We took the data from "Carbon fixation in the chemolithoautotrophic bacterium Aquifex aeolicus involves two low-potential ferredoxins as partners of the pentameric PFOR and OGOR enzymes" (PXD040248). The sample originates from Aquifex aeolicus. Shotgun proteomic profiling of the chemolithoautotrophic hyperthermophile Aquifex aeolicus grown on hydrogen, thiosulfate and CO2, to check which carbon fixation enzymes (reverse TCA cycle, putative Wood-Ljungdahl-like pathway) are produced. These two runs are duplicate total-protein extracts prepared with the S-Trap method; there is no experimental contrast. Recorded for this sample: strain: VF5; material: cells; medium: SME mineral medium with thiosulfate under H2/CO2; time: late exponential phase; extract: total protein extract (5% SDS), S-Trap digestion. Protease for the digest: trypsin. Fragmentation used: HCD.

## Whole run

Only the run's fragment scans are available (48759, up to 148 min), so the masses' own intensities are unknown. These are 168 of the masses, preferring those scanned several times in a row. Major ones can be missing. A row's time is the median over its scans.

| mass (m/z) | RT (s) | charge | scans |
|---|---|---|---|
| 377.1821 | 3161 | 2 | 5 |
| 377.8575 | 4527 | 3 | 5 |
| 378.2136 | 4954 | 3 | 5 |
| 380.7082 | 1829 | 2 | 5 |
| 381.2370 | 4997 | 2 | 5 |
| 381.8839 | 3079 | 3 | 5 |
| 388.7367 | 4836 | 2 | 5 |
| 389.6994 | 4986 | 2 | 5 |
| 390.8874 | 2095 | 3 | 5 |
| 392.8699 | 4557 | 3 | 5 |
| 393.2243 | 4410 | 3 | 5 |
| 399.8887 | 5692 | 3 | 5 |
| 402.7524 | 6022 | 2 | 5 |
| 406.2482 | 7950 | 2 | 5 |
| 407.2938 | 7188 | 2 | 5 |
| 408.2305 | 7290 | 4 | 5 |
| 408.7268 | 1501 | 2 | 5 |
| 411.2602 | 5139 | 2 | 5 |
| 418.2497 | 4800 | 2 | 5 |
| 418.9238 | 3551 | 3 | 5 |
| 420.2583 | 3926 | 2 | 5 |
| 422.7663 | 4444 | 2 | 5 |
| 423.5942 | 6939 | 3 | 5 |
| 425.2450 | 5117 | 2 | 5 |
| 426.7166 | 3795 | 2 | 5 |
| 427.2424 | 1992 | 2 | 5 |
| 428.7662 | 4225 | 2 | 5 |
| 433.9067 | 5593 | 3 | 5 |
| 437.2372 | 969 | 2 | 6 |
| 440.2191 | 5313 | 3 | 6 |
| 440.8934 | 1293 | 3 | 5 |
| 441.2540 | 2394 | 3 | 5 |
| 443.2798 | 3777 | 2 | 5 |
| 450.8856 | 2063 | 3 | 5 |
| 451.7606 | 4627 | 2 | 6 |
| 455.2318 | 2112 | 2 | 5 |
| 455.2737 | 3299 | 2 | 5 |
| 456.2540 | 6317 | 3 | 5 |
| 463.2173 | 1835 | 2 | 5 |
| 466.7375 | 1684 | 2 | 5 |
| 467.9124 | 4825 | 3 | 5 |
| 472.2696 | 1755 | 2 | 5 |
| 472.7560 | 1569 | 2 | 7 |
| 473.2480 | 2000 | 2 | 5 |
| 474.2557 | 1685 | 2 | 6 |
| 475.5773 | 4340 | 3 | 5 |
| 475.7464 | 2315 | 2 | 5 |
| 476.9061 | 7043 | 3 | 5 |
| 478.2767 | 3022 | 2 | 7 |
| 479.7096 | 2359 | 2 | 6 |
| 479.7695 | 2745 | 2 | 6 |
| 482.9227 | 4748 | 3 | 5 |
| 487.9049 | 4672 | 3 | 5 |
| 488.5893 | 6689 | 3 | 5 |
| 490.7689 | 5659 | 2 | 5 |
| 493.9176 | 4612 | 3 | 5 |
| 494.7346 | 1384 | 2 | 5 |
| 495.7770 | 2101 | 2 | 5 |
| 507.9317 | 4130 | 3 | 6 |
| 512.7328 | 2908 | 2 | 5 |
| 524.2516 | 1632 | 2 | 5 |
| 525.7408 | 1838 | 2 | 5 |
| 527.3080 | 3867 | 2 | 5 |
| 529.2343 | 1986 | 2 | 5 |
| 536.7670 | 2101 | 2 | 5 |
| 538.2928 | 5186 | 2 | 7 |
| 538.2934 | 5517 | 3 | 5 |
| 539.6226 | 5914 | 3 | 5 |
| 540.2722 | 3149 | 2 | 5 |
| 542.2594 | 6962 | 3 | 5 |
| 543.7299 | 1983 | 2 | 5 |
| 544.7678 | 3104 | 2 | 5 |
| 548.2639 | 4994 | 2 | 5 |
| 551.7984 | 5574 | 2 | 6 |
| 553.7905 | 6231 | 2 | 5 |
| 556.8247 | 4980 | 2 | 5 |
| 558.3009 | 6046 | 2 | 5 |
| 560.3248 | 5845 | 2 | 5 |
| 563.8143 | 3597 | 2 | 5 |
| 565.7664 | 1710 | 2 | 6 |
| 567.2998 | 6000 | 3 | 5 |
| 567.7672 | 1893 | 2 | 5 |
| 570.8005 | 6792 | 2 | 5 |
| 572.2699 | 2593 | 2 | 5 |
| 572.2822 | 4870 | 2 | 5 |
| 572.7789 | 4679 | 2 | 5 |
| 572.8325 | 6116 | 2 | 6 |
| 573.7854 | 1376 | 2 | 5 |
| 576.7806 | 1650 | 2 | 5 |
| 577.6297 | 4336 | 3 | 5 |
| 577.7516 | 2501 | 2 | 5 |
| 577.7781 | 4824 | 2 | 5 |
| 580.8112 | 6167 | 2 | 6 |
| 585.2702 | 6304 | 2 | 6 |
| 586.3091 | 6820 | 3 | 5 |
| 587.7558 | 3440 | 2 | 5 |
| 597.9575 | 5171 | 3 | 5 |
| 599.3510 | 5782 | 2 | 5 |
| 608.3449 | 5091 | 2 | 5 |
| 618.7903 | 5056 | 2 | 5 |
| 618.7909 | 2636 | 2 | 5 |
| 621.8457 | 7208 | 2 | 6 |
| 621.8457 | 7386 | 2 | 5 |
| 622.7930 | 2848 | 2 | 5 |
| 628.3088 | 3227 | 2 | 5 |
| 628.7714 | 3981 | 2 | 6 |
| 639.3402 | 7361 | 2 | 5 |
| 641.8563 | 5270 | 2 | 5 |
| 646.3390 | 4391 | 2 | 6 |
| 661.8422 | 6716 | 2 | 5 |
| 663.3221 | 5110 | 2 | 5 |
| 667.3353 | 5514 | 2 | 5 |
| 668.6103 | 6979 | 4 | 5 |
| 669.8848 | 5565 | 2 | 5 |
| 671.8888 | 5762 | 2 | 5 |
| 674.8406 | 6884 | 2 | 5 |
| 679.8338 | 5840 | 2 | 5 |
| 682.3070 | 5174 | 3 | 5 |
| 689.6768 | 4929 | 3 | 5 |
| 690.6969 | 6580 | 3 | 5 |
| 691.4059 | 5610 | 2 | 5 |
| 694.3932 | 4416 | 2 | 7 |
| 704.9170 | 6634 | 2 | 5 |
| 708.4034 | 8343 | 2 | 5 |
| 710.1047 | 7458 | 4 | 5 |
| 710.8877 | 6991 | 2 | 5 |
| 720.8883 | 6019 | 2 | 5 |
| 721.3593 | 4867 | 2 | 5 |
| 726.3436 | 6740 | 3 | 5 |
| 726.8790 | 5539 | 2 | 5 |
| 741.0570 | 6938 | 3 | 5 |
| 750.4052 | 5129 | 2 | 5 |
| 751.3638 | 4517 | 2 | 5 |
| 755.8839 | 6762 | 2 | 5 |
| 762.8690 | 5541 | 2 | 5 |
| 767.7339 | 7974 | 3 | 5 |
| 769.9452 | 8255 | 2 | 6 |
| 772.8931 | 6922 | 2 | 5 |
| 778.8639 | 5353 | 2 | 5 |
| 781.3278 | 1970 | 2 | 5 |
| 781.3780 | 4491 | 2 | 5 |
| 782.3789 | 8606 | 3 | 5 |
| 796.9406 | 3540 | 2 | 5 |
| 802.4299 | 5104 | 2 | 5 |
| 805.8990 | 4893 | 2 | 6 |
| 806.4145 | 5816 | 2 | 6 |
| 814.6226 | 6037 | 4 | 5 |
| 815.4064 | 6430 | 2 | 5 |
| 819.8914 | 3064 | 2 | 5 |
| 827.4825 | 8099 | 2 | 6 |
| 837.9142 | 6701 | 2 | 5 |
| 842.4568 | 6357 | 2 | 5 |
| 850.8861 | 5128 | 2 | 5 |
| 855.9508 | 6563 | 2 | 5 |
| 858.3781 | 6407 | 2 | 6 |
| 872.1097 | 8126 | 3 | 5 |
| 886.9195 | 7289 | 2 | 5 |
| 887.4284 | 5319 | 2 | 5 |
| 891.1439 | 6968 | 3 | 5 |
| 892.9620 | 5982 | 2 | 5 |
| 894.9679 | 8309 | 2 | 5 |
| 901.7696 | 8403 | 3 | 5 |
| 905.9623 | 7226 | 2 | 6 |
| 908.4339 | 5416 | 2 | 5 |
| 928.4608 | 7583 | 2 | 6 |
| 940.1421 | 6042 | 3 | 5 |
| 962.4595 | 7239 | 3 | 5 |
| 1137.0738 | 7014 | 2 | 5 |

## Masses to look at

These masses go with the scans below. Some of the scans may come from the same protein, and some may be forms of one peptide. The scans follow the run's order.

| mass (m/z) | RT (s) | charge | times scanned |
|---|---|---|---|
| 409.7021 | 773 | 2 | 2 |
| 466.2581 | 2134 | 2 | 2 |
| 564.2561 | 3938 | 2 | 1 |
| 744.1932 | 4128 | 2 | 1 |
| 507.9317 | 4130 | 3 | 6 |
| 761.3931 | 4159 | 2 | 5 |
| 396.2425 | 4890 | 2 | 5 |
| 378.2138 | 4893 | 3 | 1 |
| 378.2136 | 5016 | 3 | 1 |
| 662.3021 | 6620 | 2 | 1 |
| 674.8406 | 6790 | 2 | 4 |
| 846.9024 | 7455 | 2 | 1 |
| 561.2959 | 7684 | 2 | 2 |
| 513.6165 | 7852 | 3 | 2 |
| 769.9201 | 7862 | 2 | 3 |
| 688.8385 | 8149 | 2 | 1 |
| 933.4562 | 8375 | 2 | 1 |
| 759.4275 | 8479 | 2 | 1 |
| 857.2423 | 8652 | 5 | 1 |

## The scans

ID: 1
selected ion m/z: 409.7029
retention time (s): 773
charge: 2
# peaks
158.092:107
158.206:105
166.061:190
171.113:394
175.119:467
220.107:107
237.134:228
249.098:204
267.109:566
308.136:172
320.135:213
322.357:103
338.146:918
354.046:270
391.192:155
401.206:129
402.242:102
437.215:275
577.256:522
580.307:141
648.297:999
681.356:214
Match: GLAGESER
Assignment confidence: almost certain, 99%
Not ruled out: nothing close
From: Large ribosomal subunit protein uL30 (rpmD, O67562)
Annotated peaks: y1 175.119 | y3 391.192 | y5 577.256 | y6 648.297 | b2 171.113 | y1-NH3 158.092

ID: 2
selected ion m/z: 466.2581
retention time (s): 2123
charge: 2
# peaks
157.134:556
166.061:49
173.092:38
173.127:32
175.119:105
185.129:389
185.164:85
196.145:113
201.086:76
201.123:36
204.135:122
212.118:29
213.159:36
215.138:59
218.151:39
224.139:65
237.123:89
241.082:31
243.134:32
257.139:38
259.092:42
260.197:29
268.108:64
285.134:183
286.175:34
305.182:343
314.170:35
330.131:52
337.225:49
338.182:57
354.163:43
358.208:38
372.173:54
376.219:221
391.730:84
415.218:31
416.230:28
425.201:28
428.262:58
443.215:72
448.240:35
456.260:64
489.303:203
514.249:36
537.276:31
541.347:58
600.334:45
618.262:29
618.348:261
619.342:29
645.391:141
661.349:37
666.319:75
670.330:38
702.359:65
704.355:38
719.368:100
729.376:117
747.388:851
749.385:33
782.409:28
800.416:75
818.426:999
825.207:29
Match: IAEELATGK
Assignment confidence: almost certain, 99%
Not ruled out: nothing close
From: Periplasmic serine protease (aq_814, O66996)
Annotated peaks: y2 204.135 | y3 305.182 | y4 376.219 | y5 489.303 | y6 618.348 | y7 747.388 | y8 818.426 | b2 185.129 | b3 314.170 | b4 443.215 | y4-H2O 358.208 | y6-H2O 600.334 | y7-H2O 729.376 | y8-H2O 800.416 | b4-H2O 425.201 | a2 157.134 | a3 286.175 | a4 415.218 | AT internal 173.092 | AE internal 201.086 | EL-CO internal 215.138 | EE-H2O internal 241.082 | EL internal 243.134 | EE internal 259.092 | AEE internal 330.131

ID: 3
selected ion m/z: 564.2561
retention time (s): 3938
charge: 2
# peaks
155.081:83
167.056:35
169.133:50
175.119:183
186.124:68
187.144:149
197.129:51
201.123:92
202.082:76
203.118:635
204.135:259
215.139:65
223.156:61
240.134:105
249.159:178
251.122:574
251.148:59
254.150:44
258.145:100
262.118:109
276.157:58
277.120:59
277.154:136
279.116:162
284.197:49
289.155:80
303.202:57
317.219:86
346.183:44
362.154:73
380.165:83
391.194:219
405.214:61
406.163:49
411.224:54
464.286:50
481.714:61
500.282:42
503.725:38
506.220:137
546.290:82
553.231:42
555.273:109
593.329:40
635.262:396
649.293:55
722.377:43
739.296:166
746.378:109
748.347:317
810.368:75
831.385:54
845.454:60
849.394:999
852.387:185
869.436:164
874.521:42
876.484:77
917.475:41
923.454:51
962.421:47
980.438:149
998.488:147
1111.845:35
Match: FMTIEDSER
Assignment confidence: almost certain, 99%
Not ruled out: nothing close
From: Periplasmic serine protease (aq_814, O66996)
Annotated peaks: y1 175.119 | y3 391.194 | y4 506.220 | y5 635.262 | y6 748.347 | y7 849.394 | y8 980.438 | b2 279.116 | b3 380.165 | y7-H2O 831.385 | y8-H2O 962.421 | y8-H2O²⁺ 481.714 | b3-H2O 362.154 | a2 251.122 | TI-CO internal 187.144 | TI-H2O internal 197.129 | TI internal 215.139
Another precursor seems to contribute: KEFEEFIGK (2+, m/z 563.79): y2 204.135 | b2 258.145 | y3 317.219 | b3 405.214 | y4 464.286 | y5 593.329 | y6 722.377 | b6 810.368 | y7 869.436 | b7 923.454 | y8 998.488

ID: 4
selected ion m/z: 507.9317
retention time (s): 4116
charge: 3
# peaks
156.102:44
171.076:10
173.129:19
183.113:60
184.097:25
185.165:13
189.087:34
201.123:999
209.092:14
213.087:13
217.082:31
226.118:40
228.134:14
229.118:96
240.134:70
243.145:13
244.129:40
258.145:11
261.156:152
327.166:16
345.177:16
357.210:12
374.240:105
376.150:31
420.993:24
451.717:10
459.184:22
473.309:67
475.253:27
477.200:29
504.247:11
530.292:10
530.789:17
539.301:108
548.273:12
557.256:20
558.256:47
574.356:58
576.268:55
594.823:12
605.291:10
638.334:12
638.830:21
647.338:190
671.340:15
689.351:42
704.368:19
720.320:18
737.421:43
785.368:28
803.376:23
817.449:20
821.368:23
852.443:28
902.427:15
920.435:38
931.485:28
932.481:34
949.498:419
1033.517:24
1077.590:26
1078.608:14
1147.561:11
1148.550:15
Match: DLSEKPDYTVINK
Assignment confidence: almost certain, 99%
Not ruled out: nothing close
From: Large ribosomal subunit protein uL30 (rpmD, O67562)
Annotated peaks: y2 261.156 | y3 374.240 | y4 473.309 | y5 574.356 | y6 737.421 | y7 852.443 | y8 949.498 | y8²⁺ 475.253 | y9 1077.590 | y9²⁺ 539.301 | y11²⁺ 647.338 | b2 229.118 | b7 785.368 | b10 1148.550 | y2-H2O 243.145 | y2-NH3 244.129 | y3-NH3 357.210 | y8-H2O 931.485 | y8-NH3 932.481 | y9-H2O²⁺ 530.292 | y9-NH3²⁺ 530.789 | y11-H2O²⁺ 638.334 | y11-NH3²⁺ 638.830 | a2 201.123 | SE-CO internal 189.087 | PD internal 213.087 | SE internal 217.082 | IN internal 228.134 | EK-H2O internal 240.134 | EK internal 258.145 | SEK-H2O internal 327.166 | SEK internal 345.177 | PDY internal 376.150 | PDYT internal 477.200 | KPDY internal 504.247 | PDYTV internal 576.268 | PDYTVI internal 689.351

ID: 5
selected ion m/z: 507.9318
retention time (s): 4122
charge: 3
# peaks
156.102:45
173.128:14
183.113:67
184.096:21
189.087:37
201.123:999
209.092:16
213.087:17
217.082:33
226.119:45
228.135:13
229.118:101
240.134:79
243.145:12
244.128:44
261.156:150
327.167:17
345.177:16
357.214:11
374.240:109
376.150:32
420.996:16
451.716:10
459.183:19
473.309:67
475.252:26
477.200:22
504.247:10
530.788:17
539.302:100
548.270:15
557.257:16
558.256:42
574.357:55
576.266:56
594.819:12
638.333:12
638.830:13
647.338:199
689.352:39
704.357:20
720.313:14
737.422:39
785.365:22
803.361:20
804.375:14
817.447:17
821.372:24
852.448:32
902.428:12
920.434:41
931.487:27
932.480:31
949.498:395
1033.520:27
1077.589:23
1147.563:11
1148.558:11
Same precursor as scan 4 and at about the same time. The peaks in common include that scan's y5, y6, y7, y8, y8²⁺, y9, y9²⁺ and y11²⁺.
Match: DLSEKPDYTVINK
Assignment confidence: almost certain, 99%
Not ruled out: nothing close
From: Large ribosomal subunit protein uL30 (rpmD, O67562)
Annotated peaks: y2 261.156 | y3 374.240 | y4 473.309 | y5 574.357 | y6 737.422 | y7 852.448 | y8 949.498 | y8²⁺ 475.252 | y9 1077.589 | y9²⁺ 539.302 | y11²⁺ 647.338 | b2 229.118 | b7 785.365 | b10 1148.558 | y2-H2O 243.145 | y2-NH3 244.128 | y3-NH3 357.214 | y8-H2O 931.487 | y8-NH3 932.480 | y9-NH3²⁺ 530.788 | y10-H2O²⁺ 594.819 | y11-H2O²⁺ 638.333 | y11-NH3²⁺ 638.830 | a2 201.123 | SE-CO internal 189.087 | PD internal 213.087 | SE internal 217.082 | IN internal 228.135 | SEK-H2O internal 327.167 | SEK internal 345.177 | PDY internal 376.150 | PDYT internal 477.200 | KPDY internal 504.247 | PDYTV internal 576.266 | PDYTVI internal 689.352

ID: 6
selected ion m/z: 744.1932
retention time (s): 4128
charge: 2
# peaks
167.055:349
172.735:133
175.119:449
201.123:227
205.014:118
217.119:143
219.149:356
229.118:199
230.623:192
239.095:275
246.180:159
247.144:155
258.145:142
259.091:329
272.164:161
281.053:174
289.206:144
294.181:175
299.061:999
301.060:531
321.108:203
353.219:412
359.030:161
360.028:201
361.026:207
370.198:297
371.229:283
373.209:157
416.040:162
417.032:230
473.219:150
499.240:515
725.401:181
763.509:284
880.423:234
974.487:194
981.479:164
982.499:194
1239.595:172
Match: no confident match

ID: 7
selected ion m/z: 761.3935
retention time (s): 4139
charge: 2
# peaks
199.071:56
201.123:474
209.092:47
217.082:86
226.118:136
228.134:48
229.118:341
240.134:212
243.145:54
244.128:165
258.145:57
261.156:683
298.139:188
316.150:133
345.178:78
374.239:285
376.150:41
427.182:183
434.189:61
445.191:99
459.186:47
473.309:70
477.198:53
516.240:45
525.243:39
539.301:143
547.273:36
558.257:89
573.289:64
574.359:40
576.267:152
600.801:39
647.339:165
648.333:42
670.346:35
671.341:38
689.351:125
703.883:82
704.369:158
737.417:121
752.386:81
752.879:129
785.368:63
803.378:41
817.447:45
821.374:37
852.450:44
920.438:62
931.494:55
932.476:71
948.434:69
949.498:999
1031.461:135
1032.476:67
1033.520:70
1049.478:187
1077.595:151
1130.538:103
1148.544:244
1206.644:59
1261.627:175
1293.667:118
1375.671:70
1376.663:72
The same neutral mass as scan 4, in a different charge state and at about the same time. Recurring here: that scan's y4, y5, y6, y7, y8, y9, y9²⁺ and y11²⁺.
Match: DLSEKPDYTVINK
Assignment confidence: almost certain, 99%
Not ruled out: nothing close
From: Large ribosomal subunit protein uL30 (rpmD, O67562)
Annotated peaks: y2 261.156 | y3 374.239 | y4 473.309 | y5 574.359 | y6 737.417 | y7 852.450 | y8 949.498 | y9 1077.595 | y9²⁺ 539.301 | y10 1206.644 | y11 1293.667 | y11²⁺ 647.339 | y12²⁺ 703.883 | b2 229.118 | b3 316.150 | b4 445.191 | b5 573.289 | b6 670.346 | b7 785.368 | b8 948.434 | b9 1049.478 | b9²⁺ 525.243 | b10 1148.544 | b11 1261.627 | b12 1375.671 | y2-H2O 243.145 | y2-NH3 244.128 | y8-H2O 931.494 | y8-NH3 932.476 | b3-H2O 298.139 | b4-H2O 427.182 | b9-H2O 1031.461 | b9-H2O²⁺ 516.240 | b10-H2O 1130.538 | a2 201.123 | a8 920.438 | parent-H2O²⁺ 752.386 | parent-NH3²⁺ 752.879 | SE-H2O internal 199.071 | SE internal 217.082 | IN internal 228.134 | EK-H2O internal 240.134 | EK internal 258.145 | SEK internal 345.178 | PDY internal 376.150 | PDYT internal 477.198 | PDYTV internal 576.267 | PDYTVI internal 689.351 | b12 iso1 1376.663

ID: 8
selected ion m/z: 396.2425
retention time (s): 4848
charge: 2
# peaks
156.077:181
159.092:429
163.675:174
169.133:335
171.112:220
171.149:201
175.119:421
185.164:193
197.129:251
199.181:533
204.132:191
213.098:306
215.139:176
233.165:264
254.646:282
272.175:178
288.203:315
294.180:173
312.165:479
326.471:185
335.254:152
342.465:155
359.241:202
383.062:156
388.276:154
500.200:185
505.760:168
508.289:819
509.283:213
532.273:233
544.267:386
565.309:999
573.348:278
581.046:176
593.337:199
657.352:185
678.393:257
Match: LLGIYGR
Assignment confidence: about even, 60%
Not ruled out: anything else [about even, 40%]
From: 4-alpha-glucanotransferase (malQ, O66937), if the peptide is right
Annotated peaks: y1 175.119 | y4 508.289 | y4²⁺ 254.646 | y5 565.309 | y6 678.393 | a2 199.181

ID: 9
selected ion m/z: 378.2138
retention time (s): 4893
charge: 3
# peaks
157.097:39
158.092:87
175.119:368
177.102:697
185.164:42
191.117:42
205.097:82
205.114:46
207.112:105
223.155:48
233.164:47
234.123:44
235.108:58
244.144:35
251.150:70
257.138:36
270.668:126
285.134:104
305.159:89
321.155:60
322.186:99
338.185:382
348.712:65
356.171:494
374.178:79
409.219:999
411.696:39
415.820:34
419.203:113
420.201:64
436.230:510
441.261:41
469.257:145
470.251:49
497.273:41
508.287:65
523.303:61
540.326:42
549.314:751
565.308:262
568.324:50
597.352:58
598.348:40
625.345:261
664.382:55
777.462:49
Match: AFHLVGVAYR
Assignment confidence: almost certain, 99%
Not ruled out: nothing close
From: Large ribosomal subunit protein uL30 (rpmD, O67562)
Annotated peaks: y1 175.119 | y2 338.185 | y3 409.219 | y3²⁺ 205.114 | y4 508.287 | y5 565.308 | y6 664.382 | y7 777.462 | b3 356.171 | b4 469.257 | b5 568.324 | b6 625.345 | y1-NH3 158.092 | y2-NH3 321.155 | a2 191.117 | a4 441.261 | a5 540.326 | a6 597.352 | VG internal 157.097 | AY-CO internal 207.112 | HL-CO internal 223.155 | AY internal 235.108 | HL internal 251.150 | FH-CO internal 257.138 | FH internal 285.134

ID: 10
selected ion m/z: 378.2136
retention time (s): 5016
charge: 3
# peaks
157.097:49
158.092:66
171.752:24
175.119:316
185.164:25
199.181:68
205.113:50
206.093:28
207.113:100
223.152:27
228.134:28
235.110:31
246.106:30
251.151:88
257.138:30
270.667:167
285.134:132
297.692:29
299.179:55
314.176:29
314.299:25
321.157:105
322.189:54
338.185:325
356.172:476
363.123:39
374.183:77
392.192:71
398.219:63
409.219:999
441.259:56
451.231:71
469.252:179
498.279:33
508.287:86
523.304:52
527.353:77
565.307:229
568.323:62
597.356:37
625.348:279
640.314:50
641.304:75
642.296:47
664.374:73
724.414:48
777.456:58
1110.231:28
The same precursor as scan 9, but 2 min later. Recurring here: scan 9's y1, y2, y3, y3²⁺, y4, y5, y6 and y7.
Match: AFHLVGVAYR
Assignment confidence: almost certain, 99%
Not ruled out: nothing close
From: Large ribosomal subunit protein uL30 (rpmD, O67562)
Annotated peaks: y1 175.119 | y2 338.185 | y3 409.219 | y3²⁺ 205.113 | y4 508.287 | y5 565.307 | y6 664.374 | y7 777.456 | b3 356.172 | b4 469.252 | b5 568.323 | b6 625.348 | b7 724.414 | y1-NH3 158.092 | y2-NH3 321.157 | y3-NH3 392.192 | a4 441.259 | VG internal 157.097 | AY-CO internal 207.113 | GVA internal 228.134 | AY internal 235.110 | HL internal 251.151 | FH-CO internal 257.138 | FH internal 285.134 | FHL internal 398.219

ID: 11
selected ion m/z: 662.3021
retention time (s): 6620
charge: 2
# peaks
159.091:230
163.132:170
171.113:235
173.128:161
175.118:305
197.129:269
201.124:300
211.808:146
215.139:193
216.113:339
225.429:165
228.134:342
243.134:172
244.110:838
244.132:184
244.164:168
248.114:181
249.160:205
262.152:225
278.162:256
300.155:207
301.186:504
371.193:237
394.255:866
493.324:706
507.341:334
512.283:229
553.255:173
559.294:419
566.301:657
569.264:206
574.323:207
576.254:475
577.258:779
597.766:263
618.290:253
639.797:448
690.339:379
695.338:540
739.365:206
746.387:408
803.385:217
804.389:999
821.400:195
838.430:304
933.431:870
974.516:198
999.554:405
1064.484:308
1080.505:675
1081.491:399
Match: GWFENLGEESR
Assignment confidence: almost certain, 99%
Not ruled out: nothing close
From: 4-alpha-glucanotransferase (malQ, O66937)
Annotated peaks: y1 175.118 | y2 262.152 | y5 577.258 | y6 690.339 | y7 804.389 | y8 933.431 | y9 1080.505 | b2 244.110 | a2 216.113 | LGE internal 300.155 | W immonium 159.091

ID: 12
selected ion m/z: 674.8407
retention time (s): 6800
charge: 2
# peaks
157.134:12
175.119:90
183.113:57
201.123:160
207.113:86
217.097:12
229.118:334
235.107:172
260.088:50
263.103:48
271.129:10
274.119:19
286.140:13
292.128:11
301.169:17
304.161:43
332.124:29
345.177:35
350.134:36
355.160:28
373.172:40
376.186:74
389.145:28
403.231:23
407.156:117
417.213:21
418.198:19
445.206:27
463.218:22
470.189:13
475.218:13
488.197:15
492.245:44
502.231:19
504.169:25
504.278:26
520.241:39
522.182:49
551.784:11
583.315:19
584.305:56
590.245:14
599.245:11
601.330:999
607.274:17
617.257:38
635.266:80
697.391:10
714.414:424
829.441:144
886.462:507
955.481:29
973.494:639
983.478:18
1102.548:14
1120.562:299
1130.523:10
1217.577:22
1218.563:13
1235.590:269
Match: IDFSGDIPTVER
Assignment confidence: almost certain, 99%
Not ruled out: nothing close
From: Large ribosomal subunit protein uL30 (rpmD, O67562)
Annotated peaks: y1 175.119 | y2 304.161 | y3 403.231 | y4 504.278 | y5 601.330 | y6 714.414 | y7 829.441 | y8 886.462 | y9 973.494 | y10 1120.562 | y11 1235.590 | b2 229.118 | b3 376.186 | b4 463.218 | b5 520.241 | b6 635.266 | y5-H2O 583.315 | y5-NH3 584.305 | y6-NH3 697.391 | y9-H2O 955.481 | y10-H2O 1102.548 | y10-H2O²⁺ 551.784 | y11-H2O 1217.577 | y11-NH3 1218.563 | b4-H2O 445.206 | b5-H2O 502.231 | b6-H2O 617.257 | a2 201.123 | a5 492.245 | a6 607.274 | FS-CO internal 207.113 | FS-H2O internal 217.097 | FS internal 235.107 | SGD internal 260.088 | DF internal 263.103 | FSG-H2O internal 274.119 | GDI internal 286.140 | FSG internal 292.128 | DFS-H2O internal 332.124 | DFS internal 350.134 | SGDI internal 373.172 | DFSG internal 407.156

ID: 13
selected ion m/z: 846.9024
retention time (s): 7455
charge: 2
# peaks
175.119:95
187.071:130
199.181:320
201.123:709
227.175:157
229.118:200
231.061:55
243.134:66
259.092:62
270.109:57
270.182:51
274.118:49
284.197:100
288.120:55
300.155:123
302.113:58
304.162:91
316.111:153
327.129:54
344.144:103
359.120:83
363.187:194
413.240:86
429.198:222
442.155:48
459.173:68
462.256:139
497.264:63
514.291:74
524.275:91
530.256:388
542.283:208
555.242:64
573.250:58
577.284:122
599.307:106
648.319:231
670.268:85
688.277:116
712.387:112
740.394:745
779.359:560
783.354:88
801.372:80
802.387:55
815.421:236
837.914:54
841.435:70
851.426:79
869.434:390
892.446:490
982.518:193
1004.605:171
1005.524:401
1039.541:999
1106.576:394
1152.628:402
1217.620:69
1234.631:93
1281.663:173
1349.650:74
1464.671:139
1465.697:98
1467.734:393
Match: DIDDQTLIMADVSEK
Assignment confidence: almost certain, 99%
Not ruled out: nothing close
From: Periplasmic serine protease (aq_814, O66996)
Annotated peaks: y3 363.187 | y4 462.256 | y5 577.284 | y6 648.319 | y7 779.359 | y8 892.446 | y9 1005.524 | y10 1106.576 | y11 1234.631 | y12 1349.650 | b2 229.118 | b3 344.144 | b4 459.173 | b6 688.277 | y11-NH3 1217.620 | b6-H2O 670.268 | b7-H2O 783.354 | a2 201.123 | DDQ internal 359.120
Another precursor seems to contribute: IIGEEIGLEPIPEER (2+, m/z 847.45): y1 175.119 | b2 227.175 | b3 284.197 | y2 304.162 | b4 413.240 | y4 530.256 | b5 542.283 | b7 712.387 | y6 740.394 | y7 869.434 | y8 982.518 | y9 1039.541 | y10 1152.628 | y11 1281.663 | y13 1467.734

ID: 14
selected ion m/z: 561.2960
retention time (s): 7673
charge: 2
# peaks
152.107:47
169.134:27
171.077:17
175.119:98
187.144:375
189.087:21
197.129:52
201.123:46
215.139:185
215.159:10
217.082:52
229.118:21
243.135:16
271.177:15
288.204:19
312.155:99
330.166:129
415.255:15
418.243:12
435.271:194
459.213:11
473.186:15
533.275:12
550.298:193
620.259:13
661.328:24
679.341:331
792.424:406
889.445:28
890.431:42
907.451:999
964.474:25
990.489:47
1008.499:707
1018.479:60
Match: ITDLEDFLR
Assignment confidence: almost certain, 99%
Not ruled out: nothing close
From: Large ribosomal subunit protein uL30 (rpmD, O67562)
Annotated peaks: y1 175.119 | y2 288.204 | y3 435.271 | y4 550.298 | y5 679.341 | y6 792.424 | y7 907.451 | y8 1008.499 | b2 215.139 | b3 330.166 | y2-NH3 271.177 | y3-NH3 418.243 | y4-NH3 533.275 | y5-H2O 661.328 | y7-H2O 889.445 | y7-NH3 890.431 | y8-H2O 990.489 | b2-H2O 197.129 | b3-H2O 312.155 | a2 187.144 | TD-CO internal 189.087 | DL-CO internal 201.123 | TD internal 217.082 | DL internal 229.118 | LE internal 243.135 | DLED internal 473.186

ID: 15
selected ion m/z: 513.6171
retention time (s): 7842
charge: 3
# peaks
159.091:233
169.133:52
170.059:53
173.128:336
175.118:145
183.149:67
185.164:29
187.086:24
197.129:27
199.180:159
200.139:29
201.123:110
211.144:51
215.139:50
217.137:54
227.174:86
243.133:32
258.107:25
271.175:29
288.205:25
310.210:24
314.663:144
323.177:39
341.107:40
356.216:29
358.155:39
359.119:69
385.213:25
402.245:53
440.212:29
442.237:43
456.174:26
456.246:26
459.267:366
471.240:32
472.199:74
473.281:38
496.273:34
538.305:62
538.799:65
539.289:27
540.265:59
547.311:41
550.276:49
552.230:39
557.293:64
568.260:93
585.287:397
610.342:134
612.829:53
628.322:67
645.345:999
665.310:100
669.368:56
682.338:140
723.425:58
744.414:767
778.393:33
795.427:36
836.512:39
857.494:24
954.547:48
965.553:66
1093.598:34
Match: ILEDNPLVWGNIR
Assignment confidence: almost certain, 99%
Not ruled out: nothing close
From: Large ribosomal subunit protein uL30 (rpmD, O67562)
Annotated peaks: y1 175.118 | y2 288.205 | y3 402.245 | y4 459.267 | y5 645.345 | y5²⁺ 323.177 | y6 744.414 | y7 857.494 | y8 954.547 | b2 227.174 | b3 356.216 | b4 471.240 | b5 585.287 | b6 682.338 | b7 795.427 | y2-NH3 271.175 | y4-NH3 442.237 | y5-NH3 628.322 | y5-NH3²⁺ 314.663 | b5-NH3 568.260 | b6-NH3 665.310 | b7-NH3 778.393 | a2 199.180 | a5 557.293 | PL-CO internal 183.149 | PL internal 211.144 | LE-CO internal 215.139 | LE internal 243.133 | PLV internal 310.210 | EDN-H2O internal 341.107 | EDN internal 359.119 | DNPL internal 440.212 | EDNP internal 456.174 | LEDN internal 472.199 | W immonium 159.091
Another precursor seems to contribute: TVLMQELIHNIAR (3+, m/z 513.29): b2 201.123 | y4 473.281 | y5 610.342 | y6 723.425 | y7 836.512 | y8 965.553

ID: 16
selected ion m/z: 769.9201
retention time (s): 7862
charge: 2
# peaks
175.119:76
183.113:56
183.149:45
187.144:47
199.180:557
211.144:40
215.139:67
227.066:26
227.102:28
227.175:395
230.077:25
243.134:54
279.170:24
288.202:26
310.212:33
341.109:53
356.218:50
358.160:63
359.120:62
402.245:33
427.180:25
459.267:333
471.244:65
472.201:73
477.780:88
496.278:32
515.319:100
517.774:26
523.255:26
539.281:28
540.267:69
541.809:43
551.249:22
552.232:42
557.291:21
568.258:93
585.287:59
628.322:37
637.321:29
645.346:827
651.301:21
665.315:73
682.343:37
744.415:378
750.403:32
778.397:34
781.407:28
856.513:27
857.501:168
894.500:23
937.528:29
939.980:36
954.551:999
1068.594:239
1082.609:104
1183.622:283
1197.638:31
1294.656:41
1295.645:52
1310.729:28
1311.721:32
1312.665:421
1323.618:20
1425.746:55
The same neutral mass as scan 15, in a different charge state and at about the same time. Shared peaks include that scan's y1, y2, y3, y4, y5, y6, y7 and y8.
Match: ILEDNPLVWGNIR
Assignment confidence: almost certain, 99%
Not ruled out: nothing close
From: Large ribosomal subunit protein uL30 (rpmD, O67562)
Annotated peaks: y1 175.119 | y2 288.202 | y3 402.245 | y4 459.267 | y5 645.346 | y6 744.415 | y7 857.501 | y8 954.551 | y8²⁺ 477.780 | y9 1068.594 | y10 1183.622 | y11 1312.665 | y12 1425.746 | b2 227.175 | b3 356.218 | b4 471.244 | b5 585.287 | b6 682.343 | b8 894.500 | y5-NH3 628.322 | y8-NH3 937.528 | y11-H2O 1294.656 | y11-NH3 1295.645 | b5-NH3 568.258 | b6-NH3 665.315 | b7-NH3 778.397 | a2 199.180 | a5 557.291 | PL-CO internal 183.149 | PL internal 211.144 | LE-CO internal 215.139 | DN internal 230.077 | LE internal 243.134 | PLV internal 310.212 | EDN-H2O internal 341.109 | LED internal 358.160 | EDN internal 359.120 | LEDN internal 472.201

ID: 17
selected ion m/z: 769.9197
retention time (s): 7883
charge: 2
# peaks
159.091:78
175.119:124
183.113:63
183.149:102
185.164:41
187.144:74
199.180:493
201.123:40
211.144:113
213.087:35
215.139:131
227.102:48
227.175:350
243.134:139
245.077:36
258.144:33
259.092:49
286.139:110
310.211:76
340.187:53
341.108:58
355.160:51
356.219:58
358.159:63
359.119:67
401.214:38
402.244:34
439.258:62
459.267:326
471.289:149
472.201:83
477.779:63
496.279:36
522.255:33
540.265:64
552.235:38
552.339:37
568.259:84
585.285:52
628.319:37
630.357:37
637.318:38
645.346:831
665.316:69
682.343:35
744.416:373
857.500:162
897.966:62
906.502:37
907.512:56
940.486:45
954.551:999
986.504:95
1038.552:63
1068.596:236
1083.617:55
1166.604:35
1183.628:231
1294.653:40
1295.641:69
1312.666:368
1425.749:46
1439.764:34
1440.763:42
Same precursor as scan 16 and at about the same time. Recurring here: scan 16's y6, y7, y8, y8²⁺, y9, y10, y11 and y12.
Match: ILEDNPLVWGNIR
Assignment confidence: almost certain, 99%
Not ruled out: nothing close
From: Large ribosomal subunit protein uL30 (rpmD, O67562)
Annotated peaks: y1 175.119 | y3 402.244 | y4 459.267 | y5 645.346 | y6 744.416 | y7 857.500 | y8 954.551 | y8²⁺ 477.779 | y9 1068.596 | y10 1183.628 | y11 1312.666 | y12 1425.749 | b2 227.175 | b3 356.219 | b5 585.285 | b6 682.343 | y5-NH3 628.319 | y10-NH3 1166.604 | y11-H2O 1294.653 | y11-NH3 1295.641 | b5-NH3 568.259 | b6-NH3 665.316 | a2 199.180 | PL-CO internal 183.149 | PL internal 211.144 | LE-CO internal 215.139 | LE internal 243.134 | ED internal 245.077 | PLV internal 310.211 | EDN-H2O internal 341.108 | LED internal 358.159 | EDN internal 359.119 | LEDN internal 472.201 | W immonium 159.091

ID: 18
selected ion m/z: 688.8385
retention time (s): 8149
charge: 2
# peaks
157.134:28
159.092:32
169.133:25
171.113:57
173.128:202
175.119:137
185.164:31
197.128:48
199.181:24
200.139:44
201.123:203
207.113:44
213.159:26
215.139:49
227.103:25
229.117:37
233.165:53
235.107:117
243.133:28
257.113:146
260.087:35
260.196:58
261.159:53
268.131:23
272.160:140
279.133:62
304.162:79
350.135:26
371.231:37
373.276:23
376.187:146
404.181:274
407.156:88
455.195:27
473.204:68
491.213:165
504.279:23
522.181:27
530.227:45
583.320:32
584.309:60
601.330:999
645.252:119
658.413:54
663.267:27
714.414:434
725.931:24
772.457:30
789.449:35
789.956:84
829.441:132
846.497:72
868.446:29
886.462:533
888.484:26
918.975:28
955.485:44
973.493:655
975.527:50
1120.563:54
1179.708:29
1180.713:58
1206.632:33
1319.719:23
Against scan 12, the neutral mass is about 28.00 Da heavier. Shared peaks include that scan's y2, y4, y5, y6, y7, y8, y9 and y10. Moved by the same mass: that scan's b2 to 257.113, b3 to 404.181, b4 to 491.213, b6 to 663.267.
Match: [Formyl]-IDFSGDIPTVER
Assignment confidence: highly likely, 90%
Not ruled out: nothing close
From: Large ribosomal subunit protein uL30 (rpmD, O67562)
Annotated peaks: y1 175.119 | y2 304.162 | y4 504.279 | y5 601.330 | y6 714.414 | y7 829.441 | y8 886.462 | y9 973.493 | y10 1120.563 | b2 257.113 | b3 404.181 | b4 491.213 | b6 663.267 | y5-H2O 583.320 | y5-NH3 584.309 | y8-H2O 868.446 | y9-H2O 955.485 | b4-H2O 473.204 | b5-H2O 530.227 | b6-H2O 645.252 | a2 229.117 | a3 376.187 | TV-CO internal 173.128 | TV internal 201.123 | FS-CO internal 207.113 | FS internal 235.107 | SGD internal 260.087 | DFS internal 350.135 | DFSG internal 407.156

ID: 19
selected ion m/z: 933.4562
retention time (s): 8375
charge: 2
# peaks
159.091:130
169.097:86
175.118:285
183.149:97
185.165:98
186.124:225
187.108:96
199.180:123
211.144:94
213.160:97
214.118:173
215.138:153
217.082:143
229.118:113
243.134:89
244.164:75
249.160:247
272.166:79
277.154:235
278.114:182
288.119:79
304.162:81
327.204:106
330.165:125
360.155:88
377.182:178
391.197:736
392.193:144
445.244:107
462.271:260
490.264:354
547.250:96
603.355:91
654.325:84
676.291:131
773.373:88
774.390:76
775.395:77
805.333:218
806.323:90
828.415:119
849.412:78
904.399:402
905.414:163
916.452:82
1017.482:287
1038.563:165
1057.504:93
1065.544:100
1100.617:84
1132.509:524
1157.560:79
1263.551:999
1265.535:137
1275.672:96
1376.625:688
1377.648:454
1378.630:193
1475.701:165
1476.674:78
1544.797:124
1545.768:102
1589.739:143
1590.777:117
Match: no confident match

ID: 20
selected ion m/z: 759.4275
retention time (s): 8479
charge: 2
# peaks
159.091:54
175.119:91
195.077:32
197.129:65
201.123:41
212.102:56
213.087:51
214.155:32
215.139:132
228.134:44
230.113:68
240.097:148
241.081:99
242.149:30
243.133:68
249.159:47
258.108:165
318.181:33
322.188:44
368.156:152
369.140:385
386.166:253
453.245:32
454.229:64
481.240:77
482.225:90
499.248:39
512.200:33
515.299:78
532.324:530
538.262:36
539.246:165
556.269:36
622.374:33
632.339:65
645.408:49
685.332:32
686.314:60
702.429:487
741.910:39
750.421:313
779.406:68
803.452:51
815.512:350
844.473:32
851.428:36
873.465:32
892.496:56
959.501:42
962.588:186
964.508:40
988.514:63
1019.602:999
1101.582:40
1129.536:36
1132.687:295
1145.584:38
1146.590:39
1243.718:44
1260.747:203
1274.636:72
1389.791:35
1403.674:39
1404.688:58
Match: QEQIGFLGIPIFR
Assignment confidence: almost certain, 99%
Not ruled out: nothing close
From: Periplasmic serine protease (aq_814, O66996)
Annotated peaks: y1 175.119 | y2 322.188 | y4 532.324 | y5 645.408 | y6 702.429 | y7 815.512 | y8 962.588 | y9 1019.602 | y10 1132.687 | y11 1260.747 | y12 1389.791 | b2 258.108 | b3 386.166 | b4 499.248 | b5 556.269 | y4-NH3 515.299 | y11-NH3 1243.718 | b2-H2O 240.097 | b2-NH3 241.081 | b3-H2O 368.156 | b3-NH3 369.140 | b4-H2O 481.240 | b4-NH3 482.225 | b5-H2O 538.262 | b5-NH3 539.246 | b6-H2O 685.332 | b6-NH3 686.314 | a2 230.113 | parent-H2O²⁺ 750.421 | QI-CO internal 214.155 | QI internal 242.149 | IGF internal 318.181

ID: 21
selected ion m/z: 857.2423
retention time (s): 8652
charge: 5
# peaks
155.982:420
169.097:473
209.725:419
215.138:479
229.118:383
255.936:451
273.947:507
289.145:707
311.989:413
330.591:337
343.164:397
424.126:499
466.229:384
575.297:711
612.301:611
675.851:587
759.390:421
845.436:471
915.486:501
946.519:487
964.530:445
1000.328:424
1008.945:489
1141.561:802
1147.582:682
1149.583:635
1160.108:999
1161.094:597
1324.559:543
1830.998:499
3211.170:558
Match: unassigned

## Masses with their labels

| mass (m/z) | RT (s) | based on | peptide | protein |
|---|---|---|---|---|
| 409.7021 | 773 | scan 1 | GLAGESER | rpmD |
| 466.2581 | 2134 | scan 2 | IAEELATGK | Periplasmic serine protease (O66996) |
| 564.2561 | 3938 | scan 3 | FMTIEDSER | Periplasmic serine protease (O66996) |
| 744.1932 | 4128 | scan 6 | not assigned | - |
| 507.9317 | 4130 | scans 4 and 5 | DLSEKPDYTVINK | rpmD |
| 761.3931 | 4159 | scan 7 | DLSEKPDYTVINK | rpmD |
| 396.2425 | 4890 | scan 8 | LLGIYGR (uncertain) | malQ, if the peptide is right |
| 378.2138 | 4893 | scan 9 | AFHLVGVAYR | rpmD |
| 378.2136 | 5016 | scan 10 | AFHLVGVAYR | rpmD |
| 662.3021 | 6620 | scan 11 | GWFENLGEESR | malQ |
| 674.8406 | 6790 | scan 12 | IDFSGDIPTVER | rpmD |
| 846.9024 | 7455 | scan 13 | DIDDQTLIMADVSEK | Periplasmic serine protease (O66996) |
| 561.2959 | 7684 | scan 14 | ITDLEDFLR | rpmD |
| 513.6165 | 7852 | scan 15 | ILEDNPLVWGNIR | rpmD |
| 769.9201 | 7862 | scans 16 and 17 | ILEDNPLVWGNIR | rpmD |
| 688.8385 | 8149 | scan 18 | [Formyl]-IDFSGDIPTVER | rpmD |
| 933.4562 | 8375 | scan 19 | not assigned | - |
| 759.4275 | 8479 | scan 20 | QEQIGFLGIPIFR | Periplasmic serine protease (O66996) |
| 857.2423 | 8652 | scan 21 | not assigned | - |

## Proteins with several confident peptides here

- Scans 1, 4, 5, 7, 9, 10, 12, 14, 15, 16, 17 and 18: 6 peptides of Large ribosomal subunit protein uL30 (rpmD, O67562). These scans cover residues 11-18, 36-48, 50-84 and 100-108 of its 125 residues.
- Scans 2, 3, 13 and 20: 4 peptides of Periplasmic serine protease (aq_814, O66996). These scans cover residues 59-80, 178-192 and 218-226 of its 288 residues.